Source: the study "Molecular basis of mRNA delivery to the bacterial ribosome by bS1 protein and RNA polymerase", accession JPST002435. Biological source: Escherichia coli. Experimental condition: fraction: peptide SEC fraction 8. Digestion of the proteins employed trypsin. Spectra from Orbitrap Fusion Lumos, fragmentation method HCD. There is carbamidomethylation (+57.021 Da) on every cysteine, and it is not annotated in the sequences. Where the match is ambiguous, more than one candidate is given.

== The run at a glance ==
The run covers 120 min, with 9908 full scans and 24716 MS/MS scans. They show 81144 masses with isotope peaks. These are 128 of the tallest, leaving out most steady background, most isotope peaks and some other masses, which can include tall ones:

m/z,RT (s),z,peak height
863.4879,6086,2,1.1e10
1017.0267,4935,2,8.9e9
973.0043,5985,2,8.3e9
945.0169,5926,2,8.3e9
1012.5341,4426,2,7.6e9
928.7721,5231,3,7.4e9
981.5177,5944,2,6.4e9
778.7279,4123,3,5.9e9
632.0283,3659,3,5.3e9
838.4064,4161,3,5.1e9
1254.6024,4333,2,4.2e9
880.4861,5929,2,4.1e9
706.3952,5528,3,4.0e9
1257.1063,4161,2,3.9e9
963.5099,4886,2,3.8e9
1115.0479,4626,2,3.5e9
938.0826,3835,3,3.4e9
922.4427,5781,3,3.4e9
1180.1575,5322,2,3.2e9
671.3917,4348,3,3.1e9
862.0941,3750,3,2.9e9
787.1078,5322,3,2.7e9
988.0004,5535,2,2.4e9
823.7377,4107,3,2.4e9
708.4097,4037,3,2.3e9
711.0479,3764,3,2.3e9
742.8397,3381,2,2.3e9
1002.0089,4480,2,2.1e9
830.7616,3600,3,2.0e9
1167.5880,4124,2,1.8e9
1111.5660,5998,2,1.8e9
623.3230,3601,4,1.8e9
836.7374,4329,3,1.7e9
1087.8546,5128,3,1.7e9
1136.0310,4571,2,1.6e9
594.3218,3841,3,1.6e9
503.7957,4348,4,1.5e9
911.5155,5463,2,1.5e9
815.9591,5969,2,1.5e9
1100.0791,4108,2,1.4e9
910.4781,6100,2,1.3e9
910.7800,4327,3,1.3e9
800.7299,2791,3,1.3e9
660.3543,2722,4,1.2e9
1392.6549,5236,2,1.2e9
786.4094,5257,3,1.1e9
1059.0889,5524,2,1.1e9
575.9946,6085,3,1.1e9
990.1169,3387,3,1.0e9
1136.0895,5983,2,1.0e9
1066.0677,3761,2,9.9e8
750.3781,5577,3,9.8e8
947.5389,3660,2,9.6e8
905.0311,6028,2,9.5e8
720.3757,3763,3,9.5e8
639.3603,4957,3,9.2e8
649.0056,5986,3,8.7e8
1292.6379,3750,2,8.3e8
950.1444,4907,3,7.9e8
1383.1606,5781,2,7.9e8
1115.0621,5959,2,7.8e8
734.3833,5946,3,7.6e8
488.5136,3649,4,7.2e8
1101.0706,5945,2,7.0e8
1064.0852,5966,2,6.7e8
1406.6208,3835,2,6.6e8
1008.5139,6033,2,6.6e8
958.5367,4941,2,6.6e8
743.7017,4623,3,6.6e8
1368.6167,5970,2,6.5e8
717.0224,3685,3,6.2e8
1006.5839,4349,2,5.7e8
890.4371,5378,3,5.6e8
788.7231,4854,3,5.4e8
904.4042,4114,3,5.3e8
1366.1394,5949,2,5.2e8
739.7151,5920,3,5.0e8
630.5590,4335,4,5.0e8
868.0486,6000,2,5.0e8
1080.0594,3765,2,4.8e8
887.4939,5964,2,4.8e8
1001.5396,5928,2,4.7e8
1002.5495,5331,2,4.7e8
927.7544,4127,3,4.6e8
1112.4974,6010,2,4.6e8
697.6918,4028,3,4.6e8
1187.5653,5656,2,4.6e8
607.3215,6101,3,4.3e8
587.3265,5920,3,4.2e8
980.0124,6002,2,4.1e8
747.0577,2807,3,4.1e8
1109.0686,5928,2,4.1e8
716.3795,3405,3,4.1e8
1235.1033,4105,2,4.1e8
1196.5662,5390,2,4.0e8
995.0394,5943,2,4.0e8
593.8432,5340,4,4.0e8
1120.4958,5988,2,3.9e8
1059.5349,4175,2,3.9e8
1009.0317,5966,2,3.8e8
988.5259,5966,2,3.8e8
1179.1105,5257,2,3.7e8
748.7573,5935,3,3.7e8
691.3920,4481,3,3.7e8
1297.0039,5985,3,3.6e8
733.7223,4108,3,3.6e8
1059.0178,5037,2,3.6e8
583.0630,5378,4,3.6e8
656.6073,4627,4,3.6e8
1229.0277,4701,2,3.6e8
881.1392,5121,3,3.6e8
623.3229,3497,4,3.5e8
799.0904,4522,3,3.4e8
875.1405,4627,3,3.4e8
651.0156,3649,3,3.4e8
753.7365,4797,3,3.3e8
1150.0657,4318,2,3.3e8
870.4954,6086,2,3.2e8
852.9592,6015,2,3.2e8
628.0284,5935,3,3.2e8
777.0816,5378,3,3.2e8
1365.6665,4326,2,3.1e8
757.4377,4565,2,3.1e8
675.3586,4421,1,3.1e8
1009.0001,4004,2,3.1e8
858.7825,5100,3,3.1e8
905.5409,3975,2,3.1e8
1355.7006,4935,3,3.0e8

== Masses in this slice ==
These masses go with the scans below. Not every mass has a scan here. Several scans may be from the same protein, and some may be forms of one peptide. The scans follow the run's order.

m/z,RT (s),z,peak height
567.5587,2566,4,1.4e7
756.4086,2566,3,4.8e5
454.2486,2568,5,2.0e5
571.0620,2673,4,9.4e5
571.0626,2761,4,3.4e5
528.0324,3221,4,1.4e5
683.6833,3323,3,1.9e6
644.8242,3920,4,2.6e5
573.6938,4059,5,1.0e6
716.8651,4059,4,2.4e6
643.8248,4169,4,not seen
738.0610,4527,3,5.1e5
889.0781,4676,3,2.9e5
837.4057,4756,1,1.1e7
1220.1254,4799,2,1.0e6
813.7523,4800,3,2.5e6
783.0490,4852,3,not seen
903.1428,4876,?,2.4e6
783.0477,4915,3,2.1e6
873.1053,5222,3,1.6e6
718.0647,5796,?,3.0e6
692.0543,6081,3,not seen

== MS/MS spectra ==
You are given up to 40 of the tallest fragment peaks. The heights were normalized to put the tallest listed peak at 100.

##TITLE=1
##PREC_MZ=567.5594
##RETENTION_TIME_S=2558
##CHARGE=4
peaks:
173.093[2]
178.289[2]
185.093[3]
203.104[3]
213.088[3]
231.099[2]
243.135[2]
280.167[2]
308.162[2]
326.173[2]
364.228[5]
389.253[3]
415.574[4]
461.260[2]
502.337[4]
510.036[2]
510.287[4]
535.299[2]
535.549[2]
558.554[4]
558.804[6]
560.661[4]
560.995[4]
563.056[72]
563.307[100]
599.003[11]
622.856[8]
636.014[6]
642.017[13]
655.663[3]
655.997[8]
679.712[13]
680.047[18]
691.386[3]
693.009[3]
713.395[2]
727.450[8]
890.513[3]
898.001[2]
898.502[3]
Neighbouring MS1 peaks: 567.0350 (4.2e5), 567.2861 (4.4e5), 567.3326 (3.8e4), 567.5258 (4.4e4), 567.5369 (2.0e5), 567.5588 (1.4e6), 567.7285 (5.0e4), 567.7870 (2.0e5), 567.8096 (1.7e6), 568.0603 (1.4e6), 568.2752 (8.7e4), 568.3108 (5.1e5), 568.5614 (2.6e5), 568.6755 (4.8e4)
Assignments:
- parent-NH3(4+), 563.307
- parent-H2O(4+), 563.056
- y(17)(3+) isotope, 680.047
- y(16)(3+), 642.017
- y(17)(3+), 679.712
- y(15)(3+), 599.003
- y(6), 727.450
- y(10)(2+), 622.856
- y(6)(2+), 364.228
- y(10)(3+), 415.574
- y(14)(3+) isotope, 560.995
- y(4), 502.337
- y(17)(4+) isotope, 510.287
- y(14)(3+), 560.661
- y(11)(2+), 691.386
- b(2)-H2O, 213.088
- y(3), 389.253
- y(15)(2+) isotope, 898.502
- y(7), 890.513
- a(2), 203.104
- y(17)(4+), 510.036
- b(2), 231.099
- b(3)-H2O, 326.173
- y(15)(2+), 898.001
- int(LE), 243.135
- y(11)(3+), 461.260
- y(18)(3+), 713.395
- y(18)(4+) isotope, 535.549
- y(18)(4+), 535.299
Sequence: ETLEDAVKHPEKYPQLTIR
Probability correct: 0.99
Other possibilities: n/a

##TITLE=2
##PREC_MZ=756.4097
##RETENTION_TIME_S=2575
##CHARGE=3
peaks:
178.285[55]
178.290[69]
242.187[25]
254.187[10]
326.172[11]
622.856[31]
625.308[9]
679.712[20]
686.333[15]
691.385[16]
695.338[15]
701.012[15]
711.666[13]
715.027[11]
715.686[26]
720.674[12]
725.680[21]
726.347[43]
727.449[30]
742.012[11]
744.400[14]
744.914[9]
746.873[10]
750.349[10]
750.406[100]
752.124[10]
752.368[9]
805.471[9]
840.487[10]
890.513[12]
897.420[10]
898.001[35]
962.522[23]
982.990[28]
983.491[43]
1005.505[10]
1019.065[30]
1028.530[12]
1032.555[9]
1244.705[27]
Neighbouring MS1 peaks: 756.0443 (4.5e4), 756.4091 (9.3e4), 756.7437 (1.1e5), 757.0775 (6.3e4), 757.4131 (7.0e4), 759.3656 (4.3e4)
The same neutral mass as scan 1, at another charge and at about the same time. Recurring here: scan 1's y(6), y(7), y(10)(2+), y(11)(2+), y(15)(2+) and y(17)(3+).
Assignments:
- parent-H2O(3+), 750.406
- y(15)(2+), 898.001
- y(10)(2+), 622.856
- y(6), 727.449
- y(17)(2+), 1019.065
- y(10), 1244.705
- y(16)(2+), 962.522
- y(17)(3+), 679.712
- y(11)(2+), 691.385
- y(7), 890.513
- b(3)-H2O, 326.172
- y(14)(2+), 840.487
- b(9)-H2O, 1005.505
- b(11)(2+), 625.308
Sequence: ETLEDAVKHPEKYPQLTIR
Probability correct: 0.99
Other possibilities: n/a

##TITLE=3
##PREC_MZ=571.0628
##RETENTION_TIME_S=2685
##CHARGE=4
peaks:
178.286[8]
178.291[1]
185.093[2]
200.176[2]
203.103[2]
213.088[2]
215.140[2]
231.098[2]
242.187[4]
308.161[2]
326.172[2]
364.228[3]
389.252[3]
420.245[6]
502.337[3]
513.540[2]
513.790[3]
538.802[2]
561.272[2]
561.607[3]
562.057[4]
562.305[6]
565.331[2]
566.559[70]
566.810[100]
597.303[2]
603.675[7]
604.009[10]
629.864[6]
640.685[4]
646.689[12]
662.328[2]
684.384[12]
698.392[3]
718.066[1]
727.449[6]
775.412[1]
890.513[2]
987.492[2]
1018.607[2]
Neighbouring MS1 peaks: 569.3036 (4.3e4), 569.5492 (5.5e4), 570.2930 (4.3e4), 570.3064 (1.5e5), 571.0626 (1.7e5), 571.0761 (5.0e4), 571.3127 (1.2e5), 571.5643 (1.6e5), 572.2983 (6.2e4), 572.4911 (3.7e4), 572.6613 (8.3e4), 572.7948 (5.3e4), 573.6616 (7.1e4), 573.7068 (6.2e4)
Compared with scan 1, this peptide measures about 14.01 Da heavier. Recurring here: that scan's b(2), y(3), y(4), y(6), y(6)(2+) and y(7). Moved by the same mass, divided by the ion's charge: that scan's y(10)(2+) to 629.864, y(10)(3+) to 420.245, y(11)(2+) to 698.392, y(14)(3+) to 565.331, y(15)(3+) to 603.675.
Assignments:
- parent-NH3(4+), 566.810
- parent-H2O(4+), 566.559
- y(16)(3+), 646.689
- y(17)(3+), 684.384
- y(15)(3+) isotope, 604.009
- y(15)(3+), 603.675
- y(6), 727.449
- y(10)(2+), 629.864
- y(10)(3+), 420.245
- y(17)(4+) isotope, 513.790
- y(4), 502.337
- y(3), 389.252
- y(6)(2+), 364.228
- y(11)(2+), 698.392
- b(2)-H2O, 213.088
- a(2), 203.103
- y(7), 890.513
- y(17)(4+), 513.540
- y(14)(3+), 565.331
- b(2), 231.098
- y(18)(4+), 538.802
- int(TL), 215.140
- b(3)-H2O, 326.172
- y(8), 1018.607
- y(18)(3+), 718.066
Sequence: ETLEDAVKHPE[+14.0157]KYPQLTIR
Probability correct: 0.85
Other possibilities: another sequence or form (0.15)

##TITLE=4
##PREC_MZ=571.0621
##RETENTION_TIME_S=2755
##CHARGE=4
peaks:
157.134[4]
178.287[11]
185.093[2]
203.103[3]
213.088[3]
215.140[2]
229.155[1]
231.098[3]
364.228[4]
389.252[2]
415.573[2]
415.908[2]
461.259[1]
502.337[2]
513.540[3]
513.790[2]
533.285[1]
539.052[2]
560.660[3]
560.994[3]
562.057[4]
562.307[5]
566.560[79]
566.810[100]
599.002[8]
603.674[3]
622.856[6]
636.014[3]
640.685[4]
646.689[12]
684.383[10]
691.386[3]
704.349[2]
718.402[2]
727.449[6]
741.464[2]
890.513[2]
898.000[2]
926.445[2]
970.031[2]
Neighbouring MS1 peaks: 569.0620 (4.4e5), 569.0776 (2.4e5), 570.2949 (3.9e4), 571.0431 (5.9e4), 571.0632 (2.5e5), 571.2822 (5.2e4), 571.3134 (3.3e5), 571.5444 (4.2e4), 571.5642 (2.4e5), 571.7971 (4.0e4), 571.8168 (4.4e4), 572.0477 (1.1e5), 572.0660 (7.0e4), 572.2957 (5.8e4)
The same precursor as scan 3. A modification may sit on another residue here, which would move the fragments between the two sites. Shared peaks include that scan's y(3), y(4), y(6), y(6)(2+), y(7), y(16)(3+), y(17)(3+) and y(17)(4+).
Assignments:
- parent-NH3(4+), 566.810
- parent-H2O(4+), 566.560
- y(16)(3+), 646.689
- y(17)(3+), 684.383
- y(15)(3+), 599.002
- y(10)(2+), 622.856
- y(6), 727.449
- y(6)(2+), 364.228
- b(2), 231.098
- y(14)(3+) isotope, 560.994
- b(2)-H2O, 213.088
- y(14)(3+), 560.660
- a(2), 203.103
- y(11)(2+), 691.386
- y(17)(4+), 513.540
- y(15)(2+), 898.000
- y(17)(4+) isotope, 513.790
- y(7), 890.513
- y(4), 502.337
- y(10)(3+) isotope, 415.908
- y(3), 389.252
- y(10)(3+), 415.573
- int(TL), 215.140
- y(11)(3+), 461.259
Sequence: ETLE[+14.0157]DAVKHPEKYPQLTIR
Probability correct: 0.80
Other possibilities: another sequence or form (0.20)

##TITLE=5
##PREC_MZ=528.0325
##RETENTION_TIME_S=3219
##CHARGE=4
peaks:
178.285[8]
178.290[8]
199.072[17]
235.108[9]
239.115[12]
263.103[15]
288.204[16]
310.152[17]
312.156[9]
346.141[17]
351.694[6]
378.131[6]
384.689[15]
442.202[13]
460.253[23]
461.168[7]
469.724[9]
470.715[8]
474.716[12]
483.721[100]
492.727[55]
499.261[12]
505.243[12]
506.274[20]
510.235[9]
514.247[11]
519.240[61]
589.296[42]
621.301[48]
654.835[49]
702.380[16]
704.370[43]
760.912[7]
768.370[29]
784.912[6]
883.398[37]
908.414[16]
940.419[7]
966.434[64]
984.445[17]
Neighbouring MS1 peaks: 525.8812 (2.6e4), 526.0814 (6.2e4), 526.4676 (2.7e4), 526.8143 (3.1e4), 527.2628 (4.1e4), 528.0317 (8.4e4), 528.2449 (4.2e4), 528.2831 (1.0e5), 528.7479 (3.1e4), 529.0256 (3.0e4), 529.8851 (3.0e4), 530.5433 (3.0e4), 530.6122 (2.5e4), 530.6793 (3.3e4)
Assignments:
- b(12)(2+), 654.835
- b(13)(2+), 704.370
- y(5), 589.296
- y(4), 460.253
- y(2), 288.204
- y(6), 702.380
- b(9)(2+), 499.261
- int(PVD), 312.156
- b(14)(2+), 760.912
- y(6)(2+), 351.694
Sequence: HIDAYKAPTPVDVIEGDIR
Probability correct: 0.90
Other possibilities: n/a

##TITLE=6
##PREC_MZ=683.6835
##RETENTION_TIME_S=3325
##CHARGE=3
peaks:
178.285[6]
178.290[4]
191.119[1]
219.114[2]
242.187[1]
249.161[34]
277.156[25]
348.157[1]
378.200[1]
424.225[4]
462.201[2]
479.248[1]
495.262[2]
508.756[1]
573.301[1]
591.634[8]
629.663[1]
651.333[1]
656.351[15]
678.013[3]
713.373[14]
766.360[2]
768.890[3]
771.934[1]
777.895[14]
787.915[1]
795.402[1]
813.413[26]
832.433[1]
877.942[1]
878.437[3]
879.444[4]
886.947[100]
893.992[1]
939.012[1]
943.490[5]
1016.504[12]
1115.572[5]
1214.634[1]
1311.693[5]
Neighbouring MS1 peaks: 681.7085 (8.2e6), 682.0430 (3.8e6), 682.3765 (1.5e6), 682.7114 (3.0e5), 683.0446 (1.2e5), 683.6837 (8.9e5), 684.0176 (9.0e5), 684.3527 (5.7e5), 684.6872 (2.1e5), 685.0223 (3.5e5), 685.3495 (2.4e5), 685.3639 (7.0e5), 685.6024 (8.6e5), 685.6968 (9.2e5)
Assignments:
- y(17)(2+), 886.947
- a(2), 249.161
- y(16)(2+), 813.413
- b(2), 277.156
- y(13)(2+), 656.351
- y(15)(2+), 777.895
- y(14)(2+), 713.373
- y(10), 1016.504
- y(17)(3+), 591.634
- y(18)(2+), 943.490
- y(13), 1311.693
- y(11), 1115.572
- b(3), 424.225
- y(9), 879.444
- y(17)-NH3(2+), 878.437
- y(15)-H2O(2+), 768.890
- parent-NH3(3+), 678.013
- b(4), 495.262
- y(8), 766.360
- int(FA), 219.114
- int(FAEN), 462.201
- int(FA-CO), 191.119
- y(7), 651.333
- y(5), 479.248
- y(17)-H2O(2+), 877.942
- int(FAE), 348.157
- y(10)(2+), 508.756
- y(12), 1214.634
- y(4), 378.200
Sequence: YLFAENPVVHLDTATSGSK
Probability correct: 0.99
Other possibilities: n/a

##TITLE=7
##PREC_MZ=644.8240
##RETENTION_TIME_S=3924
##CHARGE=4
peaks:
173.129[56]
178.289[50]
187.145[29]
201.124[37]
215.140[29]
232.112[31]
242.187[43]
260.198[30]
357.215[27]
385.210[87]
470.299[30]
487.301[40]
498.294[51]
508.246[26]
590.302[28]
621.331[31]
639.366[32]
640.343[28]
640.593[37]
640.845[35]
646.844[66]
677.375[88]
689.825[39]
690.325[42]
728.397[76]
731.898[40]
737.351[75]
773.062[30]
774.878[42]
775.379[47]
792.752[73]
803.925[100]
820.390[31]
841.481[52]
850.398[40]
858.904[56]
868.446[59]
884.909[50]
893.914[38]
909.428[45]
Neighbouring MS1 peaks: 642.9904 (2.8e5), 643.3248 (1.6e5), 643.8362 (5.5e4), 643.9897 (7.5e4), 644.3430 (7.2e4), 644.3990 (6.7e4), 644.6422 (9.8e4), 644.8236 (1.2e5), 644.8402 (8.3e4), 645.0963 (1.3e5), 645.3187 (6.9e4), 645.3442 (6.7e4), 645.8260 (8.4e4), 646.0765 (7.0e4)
Assignments:
- y(5), 677.375
- b(15)(2+), 737.351
- b(18)-H2O(2+), 884.909
- b(17)(2+), 850.398
- y(4), 487.301
- b(18)(2+), 893.914
Sequence: DAGWHITVHAGEAAGPESIW[+3.9949]QAIR
Probability correct: 0.40
Other possibilities: another sequence or form (0.60)

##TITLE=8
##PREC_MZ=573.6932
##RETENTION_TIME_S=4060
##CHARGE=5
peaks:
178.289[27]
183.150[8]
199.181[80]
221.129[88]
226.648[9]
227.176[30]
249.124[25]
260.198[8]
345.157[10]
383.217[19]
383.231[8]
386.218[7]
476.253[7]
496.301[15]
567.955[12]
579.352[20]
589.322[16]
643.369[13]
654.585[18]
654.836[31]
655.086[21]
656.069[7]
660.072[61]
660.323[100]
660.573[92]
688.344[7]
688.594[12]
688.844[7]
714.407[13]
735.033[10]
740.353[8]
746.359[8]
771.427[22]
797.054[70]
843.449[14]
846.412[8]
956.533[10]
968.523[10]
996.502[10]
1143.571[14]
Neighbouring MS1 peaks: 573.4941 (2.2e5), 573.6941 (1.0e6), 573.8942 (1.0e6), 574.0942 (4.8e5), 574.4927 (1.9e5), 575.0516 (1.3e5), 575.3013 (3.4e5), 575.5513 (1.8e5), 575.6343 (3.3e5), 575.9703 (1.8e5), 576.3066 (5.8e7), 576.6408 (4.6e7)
Assignments:
- a(2), 199.181
- b(2), 227.176
- y(3), 383.217
- y(4), 496.301
- y(7), 843.449
- y(5), 643.369
- y(6), 714.407
- y(8), 956.533
Sequence: LIGIM[+15.9949]SRTFGEAACQQELEAFLAHR
Probability correct: 0.90
Other possibilities: n/a

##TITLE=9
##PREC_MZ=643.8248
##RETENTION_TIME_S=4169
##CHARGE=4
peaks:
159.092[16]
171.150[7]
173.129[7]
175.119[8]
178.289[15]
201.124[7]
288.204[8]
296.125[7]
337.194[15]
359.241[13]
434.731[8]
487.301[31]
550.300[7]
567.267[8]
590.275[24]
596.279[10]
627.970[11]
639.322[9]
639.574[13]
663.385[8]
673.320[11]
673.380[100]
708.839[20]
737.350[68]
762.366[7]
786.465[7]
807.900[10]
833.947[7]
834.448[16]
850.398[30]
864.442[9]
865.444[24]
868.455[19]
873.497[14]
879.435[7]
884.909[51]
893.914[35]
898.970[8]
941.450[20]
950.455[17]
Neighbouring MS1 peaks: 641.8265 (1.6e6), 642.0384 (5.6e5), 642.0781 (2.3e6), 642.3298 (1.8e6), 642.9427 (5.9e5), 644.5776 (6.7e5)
Assignments:
- y(5), 673.380
- b(15)(2+), 737.350
- b(18)-H2O(2+), 884.909
- b(18)(2+), 893.914
- y(4), 487.301
- b(17)(2+), 850.398
- b(19)-H2O(2+), 941.450
- b(14)(2+), 708.839
- b(19)(2+), 950.455
- imm. W, 159.092
- y(5)(2+), 337.194
- y(7), 873.497
- parent-NH3(4+), 639.574
- y(3), 359.241
- b(13)(2+), 673.320
- b(18)(3+), 596.279
- parent-H2O(4+), 639.322
- y(2), 288.204
- y(1), 175.119
- b(17)(3+), 567.267
- y(6), 786.465
- int(TV-CO), 173.129
- y(9)(2+), 550.300
- b(22)(3+), 762.366
- int(TV), 201.124
Sequence: DAGWHITVHAGEAAGPESIWQAIR
Probability correct: 0.90
Other possibilities: n/a

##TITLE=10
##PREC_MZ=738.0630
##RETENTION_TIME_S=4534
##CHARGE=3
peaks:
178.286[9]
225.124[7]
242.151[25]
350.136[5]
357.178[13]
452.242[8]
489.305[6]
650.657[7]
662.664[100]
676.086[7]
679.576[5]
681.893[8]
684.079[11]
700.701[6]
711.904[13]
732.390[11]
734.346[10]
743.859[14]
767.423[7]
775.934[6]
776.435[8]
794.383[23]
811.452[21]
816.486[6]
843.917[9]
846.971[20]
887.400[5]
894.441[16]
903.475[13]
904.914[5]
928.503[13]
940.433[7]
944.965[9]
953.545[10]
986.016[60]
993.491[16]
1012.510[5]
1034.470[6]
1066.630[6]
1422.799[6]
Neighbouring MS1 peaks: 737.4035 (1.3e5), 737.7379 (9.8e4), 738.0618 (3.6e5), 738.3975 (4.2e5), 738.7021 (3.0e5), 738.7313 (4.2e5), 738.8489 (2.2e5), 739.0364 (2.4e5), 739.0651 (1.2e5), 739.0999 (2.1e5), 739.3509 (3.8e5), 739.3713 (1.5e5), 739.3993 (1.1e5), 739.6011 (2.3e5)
Assignments:
- y(19)(2+), 986.016
- b(2), 242.151
- y(16)(2+), 811.452
- y(17)(2+), 846.971
- y(18)(2+), 928.503
- b(3), 357.178
- y(14)(2+), 711.904
- parent-NH3(3+), 732.390
- y(9), 953.545
- y(15)(2+) isotope, 776.435
- y(15)-NH3(2+), 767.423
- b(2)-NH3, 225.124
- y(10), 1066.630
- y(14), 1422.799
- y(15)(2+), 775.934
- y(8), 816.486
- y(5), 489.305
- int(DYA), 350.136
Sequence: LQDYAAQGAEVLHLVDLTGAK
Probability correct: 0.99
Other possibilities: n/a

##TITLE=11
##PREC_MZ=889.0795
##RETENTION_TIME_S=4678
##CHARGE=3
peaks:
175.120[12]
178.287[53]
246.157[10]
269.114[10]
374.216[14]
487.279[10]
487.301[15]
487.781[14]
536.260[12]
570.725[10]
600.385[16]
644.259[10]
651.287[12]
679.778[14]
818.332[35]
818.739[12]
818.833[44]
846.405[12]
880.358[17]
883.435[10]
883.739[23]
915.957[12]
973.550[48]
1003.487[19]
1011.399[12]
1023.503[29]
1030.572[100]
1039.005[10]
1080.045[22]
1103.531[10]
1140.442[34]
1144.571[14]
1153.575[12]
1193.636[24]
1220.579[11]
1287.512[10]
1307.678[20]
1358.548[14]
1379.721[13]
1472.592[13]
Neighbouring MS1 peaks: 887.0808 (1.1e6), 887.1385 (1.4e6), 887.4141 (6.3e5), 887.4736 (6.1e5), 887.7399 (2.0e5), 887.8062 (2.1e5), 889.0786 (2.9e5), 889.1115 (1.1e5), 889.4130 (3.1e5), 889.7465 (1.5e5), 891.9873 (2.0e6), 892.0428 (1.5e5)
Assignments:
- y(9), 1030.572
- y(8), 973.550
- b(14)(2+) isotope, 818.833
- b(14)(2+), 818.332
- b(10), 1140.442
- y(10), 1193.636
- y(11), 1307.678
- b(8), 880.358
- y(5), 600.385
- y(4), 487.301
- b(12)(2+), 679.778
- y(3), 374.216
- b(12), 1358.548
- b(13), 1472.592
- b(6), 651.287
- b(9), 1011.399
- y(1), 175.120
- b(5), 536.260
- b(10)(2+), 570.725
- y(2), 246.157
- b(11), 1287.512
- y(8)(2+), 487.279
- b(11)(2+), 644.259
Sequence: HQQAADNN[+0.9840]MEFANYGPFELLQAR
Probability correct: 0.60
Other possibilities: HQQAADN[+0.9840]NMEFANYGPFELLQAR (0.35)
The site of the modification is ambiguous.

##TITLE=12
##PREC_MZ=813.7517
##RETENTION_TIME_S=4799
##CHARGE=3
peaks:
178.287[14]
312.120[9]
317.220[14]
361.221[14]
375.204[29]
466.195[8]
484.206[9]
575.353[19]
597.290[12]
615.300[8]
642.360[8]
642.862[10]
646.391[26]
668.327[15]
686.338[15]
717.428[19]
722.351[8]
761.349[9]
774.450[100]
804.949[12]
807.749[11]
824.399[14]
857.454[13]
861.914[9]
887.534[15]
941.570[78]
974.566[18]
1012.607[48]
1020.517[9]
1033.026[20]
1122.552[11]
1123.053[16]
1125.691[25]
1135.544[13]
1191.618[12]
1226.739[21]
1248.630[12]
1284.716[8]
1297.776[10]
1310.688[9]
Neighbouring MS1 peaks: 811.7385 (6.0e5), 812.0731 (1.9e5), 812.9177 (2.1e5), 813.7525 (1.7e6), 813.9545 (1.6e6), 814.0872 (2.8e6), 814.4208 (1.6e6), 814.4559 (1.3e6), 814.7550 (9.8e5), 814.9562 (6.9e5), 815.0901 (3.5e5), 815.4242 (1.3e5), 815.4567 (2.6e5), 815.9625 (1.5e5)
Assignments:
- y(8), 774.450
- b(3), 375.204
- y(6), 646.391
- y(20)(2+), 1033.026
- y(7), 717.428
- y(5), 575.353
- y(10), 974.566
- y(9), 887.534
- y(3), 361.221
- b(8), 857.454
- b(10), 1135.544
- y(12), 1191.618
- b(11), 1248.630
- parent-H2O(3+), 807.749
- b(9), 1020.517
Sequence: FVQPGTQVYDLGCSLGAATLSVR
Probability correct: 0.99
Other possibilities: n/a

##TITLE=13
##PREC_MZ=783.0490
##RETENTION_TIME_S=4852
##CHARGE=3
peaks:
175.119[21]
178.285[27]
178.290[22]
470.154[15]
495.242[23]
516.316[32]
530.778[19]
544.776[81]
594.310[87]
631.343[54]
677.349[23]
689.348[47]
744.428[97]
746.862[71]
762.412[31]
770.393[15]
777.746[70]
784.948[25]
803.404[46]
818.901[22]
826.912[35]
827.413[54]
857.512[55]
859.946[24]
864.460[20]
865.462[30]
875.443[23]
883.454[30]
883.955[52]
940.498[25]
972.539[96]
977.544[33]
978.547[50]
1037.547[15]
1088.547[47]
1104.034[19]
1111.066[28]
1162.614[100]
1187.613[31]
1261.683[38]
Assignments:
- y(6), 689.348
- y(1), 175.119
- b(5), 470.154
Sequence: AAN[-17.0265]DDLLNSFWLLDSEKGEAR
Probability correct: 0.20
Other possibilities: AANDDLLN[-17.0265]SFWLLDSEKGEAR (0.05); another sequence or form (0.75)
The site of the modification is ambiguous.

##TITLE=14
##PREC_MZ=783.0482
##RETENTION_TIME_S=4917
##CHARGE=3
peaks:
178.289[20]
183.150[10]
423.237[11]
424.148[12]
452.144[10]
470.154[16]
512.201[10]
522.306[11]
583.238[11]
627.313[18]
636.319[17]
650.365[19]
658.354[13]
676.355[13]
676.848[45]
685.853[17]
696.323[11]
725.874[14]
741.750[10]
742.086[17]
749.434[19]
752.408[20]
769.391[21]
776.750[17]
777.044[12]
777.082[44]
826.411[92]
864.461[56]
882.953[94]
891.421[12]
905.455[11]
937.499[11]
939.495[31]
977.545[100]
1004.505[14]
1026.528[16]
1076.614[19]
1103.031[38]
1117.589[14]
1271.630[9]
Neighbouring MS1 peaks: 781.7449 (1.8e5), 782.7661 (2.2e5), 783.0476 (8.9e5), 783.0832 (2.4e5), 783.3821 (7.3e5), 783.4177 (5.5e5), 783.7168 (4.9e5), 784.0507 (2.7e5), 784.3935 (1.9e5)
Assignments:
- y(15)(2+), 882.953
- y(14)(2+), 826.411
- y(19)(2+), 1103.031
- y(16)(2+), 939.495
- y(13)(2+), 769.391
- b(5), 470.154
- y(12)(2+), 725.874
- y(9), 1004.505
- y(10), 1117.589
- y(8), 891.421
- parent-H2O(3+), 777.044
- b(6), 583.238
- b(7), 696.323
- b(5)-H2O, 452.144
Sequence: AAN[-17.0265]DDLLNSFWLLDSEKGEAR
Probability correct: 0.40
Other possibilities: another sequence or form (0.60)

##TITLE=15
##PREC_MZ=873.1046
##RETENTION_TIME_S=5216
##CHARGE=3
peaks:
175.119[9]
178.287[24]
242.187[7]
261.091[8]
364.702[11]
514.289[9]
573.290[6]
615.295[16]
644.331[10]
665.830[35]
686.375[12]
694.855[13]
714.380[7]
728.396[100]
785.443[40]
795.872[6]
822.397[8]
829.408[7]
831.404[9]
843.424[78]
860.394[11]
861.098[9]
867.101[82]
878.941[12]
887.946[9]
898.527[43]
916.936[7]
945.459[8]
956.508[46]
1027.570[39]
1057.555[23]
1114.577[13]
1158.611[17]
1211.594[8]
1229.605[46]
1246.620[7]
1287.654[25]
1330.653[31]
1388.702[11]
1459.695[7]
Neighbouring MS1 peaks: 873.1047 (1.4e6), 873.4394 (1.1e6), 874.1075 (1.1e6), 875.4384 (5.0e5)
Assignments: -
Sequence: unassigned

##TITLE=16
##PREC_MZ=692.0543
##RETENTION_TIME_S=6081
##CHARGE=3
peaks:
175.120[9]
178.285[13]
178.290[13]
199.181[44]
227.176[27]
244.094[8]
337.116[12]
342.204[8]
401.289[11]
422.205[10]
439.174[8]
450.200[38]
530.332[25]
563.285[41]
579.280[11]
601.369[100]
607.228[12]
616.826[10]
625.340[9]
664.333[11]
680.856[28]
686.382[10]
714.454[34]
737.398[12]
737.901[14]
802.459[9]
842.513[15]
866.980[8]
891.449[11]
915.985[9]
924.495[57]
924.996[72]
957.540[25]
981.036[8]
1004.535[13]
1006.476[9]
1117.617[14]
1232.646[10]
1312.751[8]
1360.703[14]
Assignments:
- y(5), 601.369
- y(15)(2+) isotope, 924.996
- y(15)(2+), 924.495
- a(2), 199.181
- y(6), 714.454
- b(11)(2+), 680.856
- b(2), 227.176
- y(8), 957.540
- y(4), 530.332
- y(7), 842.513
- b(11), 1360.703
- b(12)(2+) isotope, 737.901
- b(9), 1117.617
- b(8), 1004.535
- b(12)(2+), 737.398
- b(7), 891.449
- y(3), 401.289
- parent-NH3(3+), 686.382
- b(10)(2+), 616.826
- b(10), 1232.646
- y(13)(2+), 802.459
- y(15)-NH3(2+), 915.985
- y(1), 175.120
- b(3), 342.204
- y(14)(2+), 866.980
- y(11), 1312.751
- int(DQ), 244.094
- y(16)(2+), 981.036
Sequence: LLDEYKELLDQIAELLR
Probability correct: 0.99
Other possibilities: n/a

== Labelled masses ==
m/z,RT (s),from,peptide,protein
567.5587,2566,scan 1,ETLEDAVKHPEKYPQLTIR,grcA
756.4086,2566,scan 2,ETLEDAVKHPEKYPQLTIR,grcA
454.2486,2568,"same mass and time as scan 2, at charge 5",ETLEDAVKHPEKYPQLTIR,grcA
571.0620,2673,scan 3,ETLEDAVKHPE[+14.0157]KYPQLTIR,grcA
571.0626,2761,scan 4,ETLE[+14.0157]DAVKHPEKYPQLTIR (uncertain),"grcA, if the peptide is right"
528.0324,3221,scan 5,HIDAYKAPTPVDVIEGDIR,cmoA
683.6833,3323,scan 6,YLFAENPVVHLDTATSGSK,exuR
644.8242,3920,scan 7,DAGWHITVHAGEAAGPESIW[+3.9949]QAIR (only a guess),"add, if the peptide is right"
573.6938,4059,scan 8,LIGIM[+15.9949]SRTFGEAACQQELEAFLAHR,add
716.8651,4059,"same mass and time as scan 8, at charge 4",LIGIM[+15.9949]SRTFGEAACQQELEAFLAHR,add
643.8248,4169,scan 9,DAGWHITVHAGEAAGPESIWQAIR,add
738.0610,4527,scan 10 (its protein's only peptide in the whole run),LQDYAAQGAEVLHLVDLTGAK,hisA (rests on one peptide)
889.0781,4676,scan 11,HQQAADNN[+0.9840]MEFANYGPFELLQAR (site uncertain),exuR
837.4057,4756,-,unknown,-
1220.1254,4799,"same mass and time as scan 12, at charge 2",FVQPGTQVYDLGCSLGAATLSVR,cmoA
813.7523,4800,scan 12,FVQPGTQVYDLGCSLGAATLSVR,cmoA
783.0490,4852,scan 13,AAN[-17.0265]DDLLNSFWLLDSEKGEAR (only a guess),"grcA, if the peptide is right"
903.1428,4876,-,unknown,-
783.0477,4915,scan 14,AAN[-17.0265]DDLLNSFWLLDSEKGEAR (only a guess),"grcA, if the peptide is right"
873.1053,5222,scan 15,unknown,-
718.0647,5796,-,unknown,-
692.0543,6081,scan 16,LLDEYKELLDQIAELLR,gyrA

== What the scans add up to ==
- Scans 5 and 12: 2 peptides of Carboxy-S-adenosyl-L-methionine synthase (cmoA, Q8XCH6). These scans cover residues 53-75 and 101-119 of its 247 residues.
- Scans 6 and 11: 2 peptides of Exu regulon transcriptional regulator (exuR, P0ACL3). These scans cover residues 79-101 and 240-258 of its 258 residues.
- Scans 8 and 9: 2 peptides of Adenosine deaminase (add, P22333). These scans cover residues 136-160 and 189-212 of its 333 residues. Scan 7 may belong here too.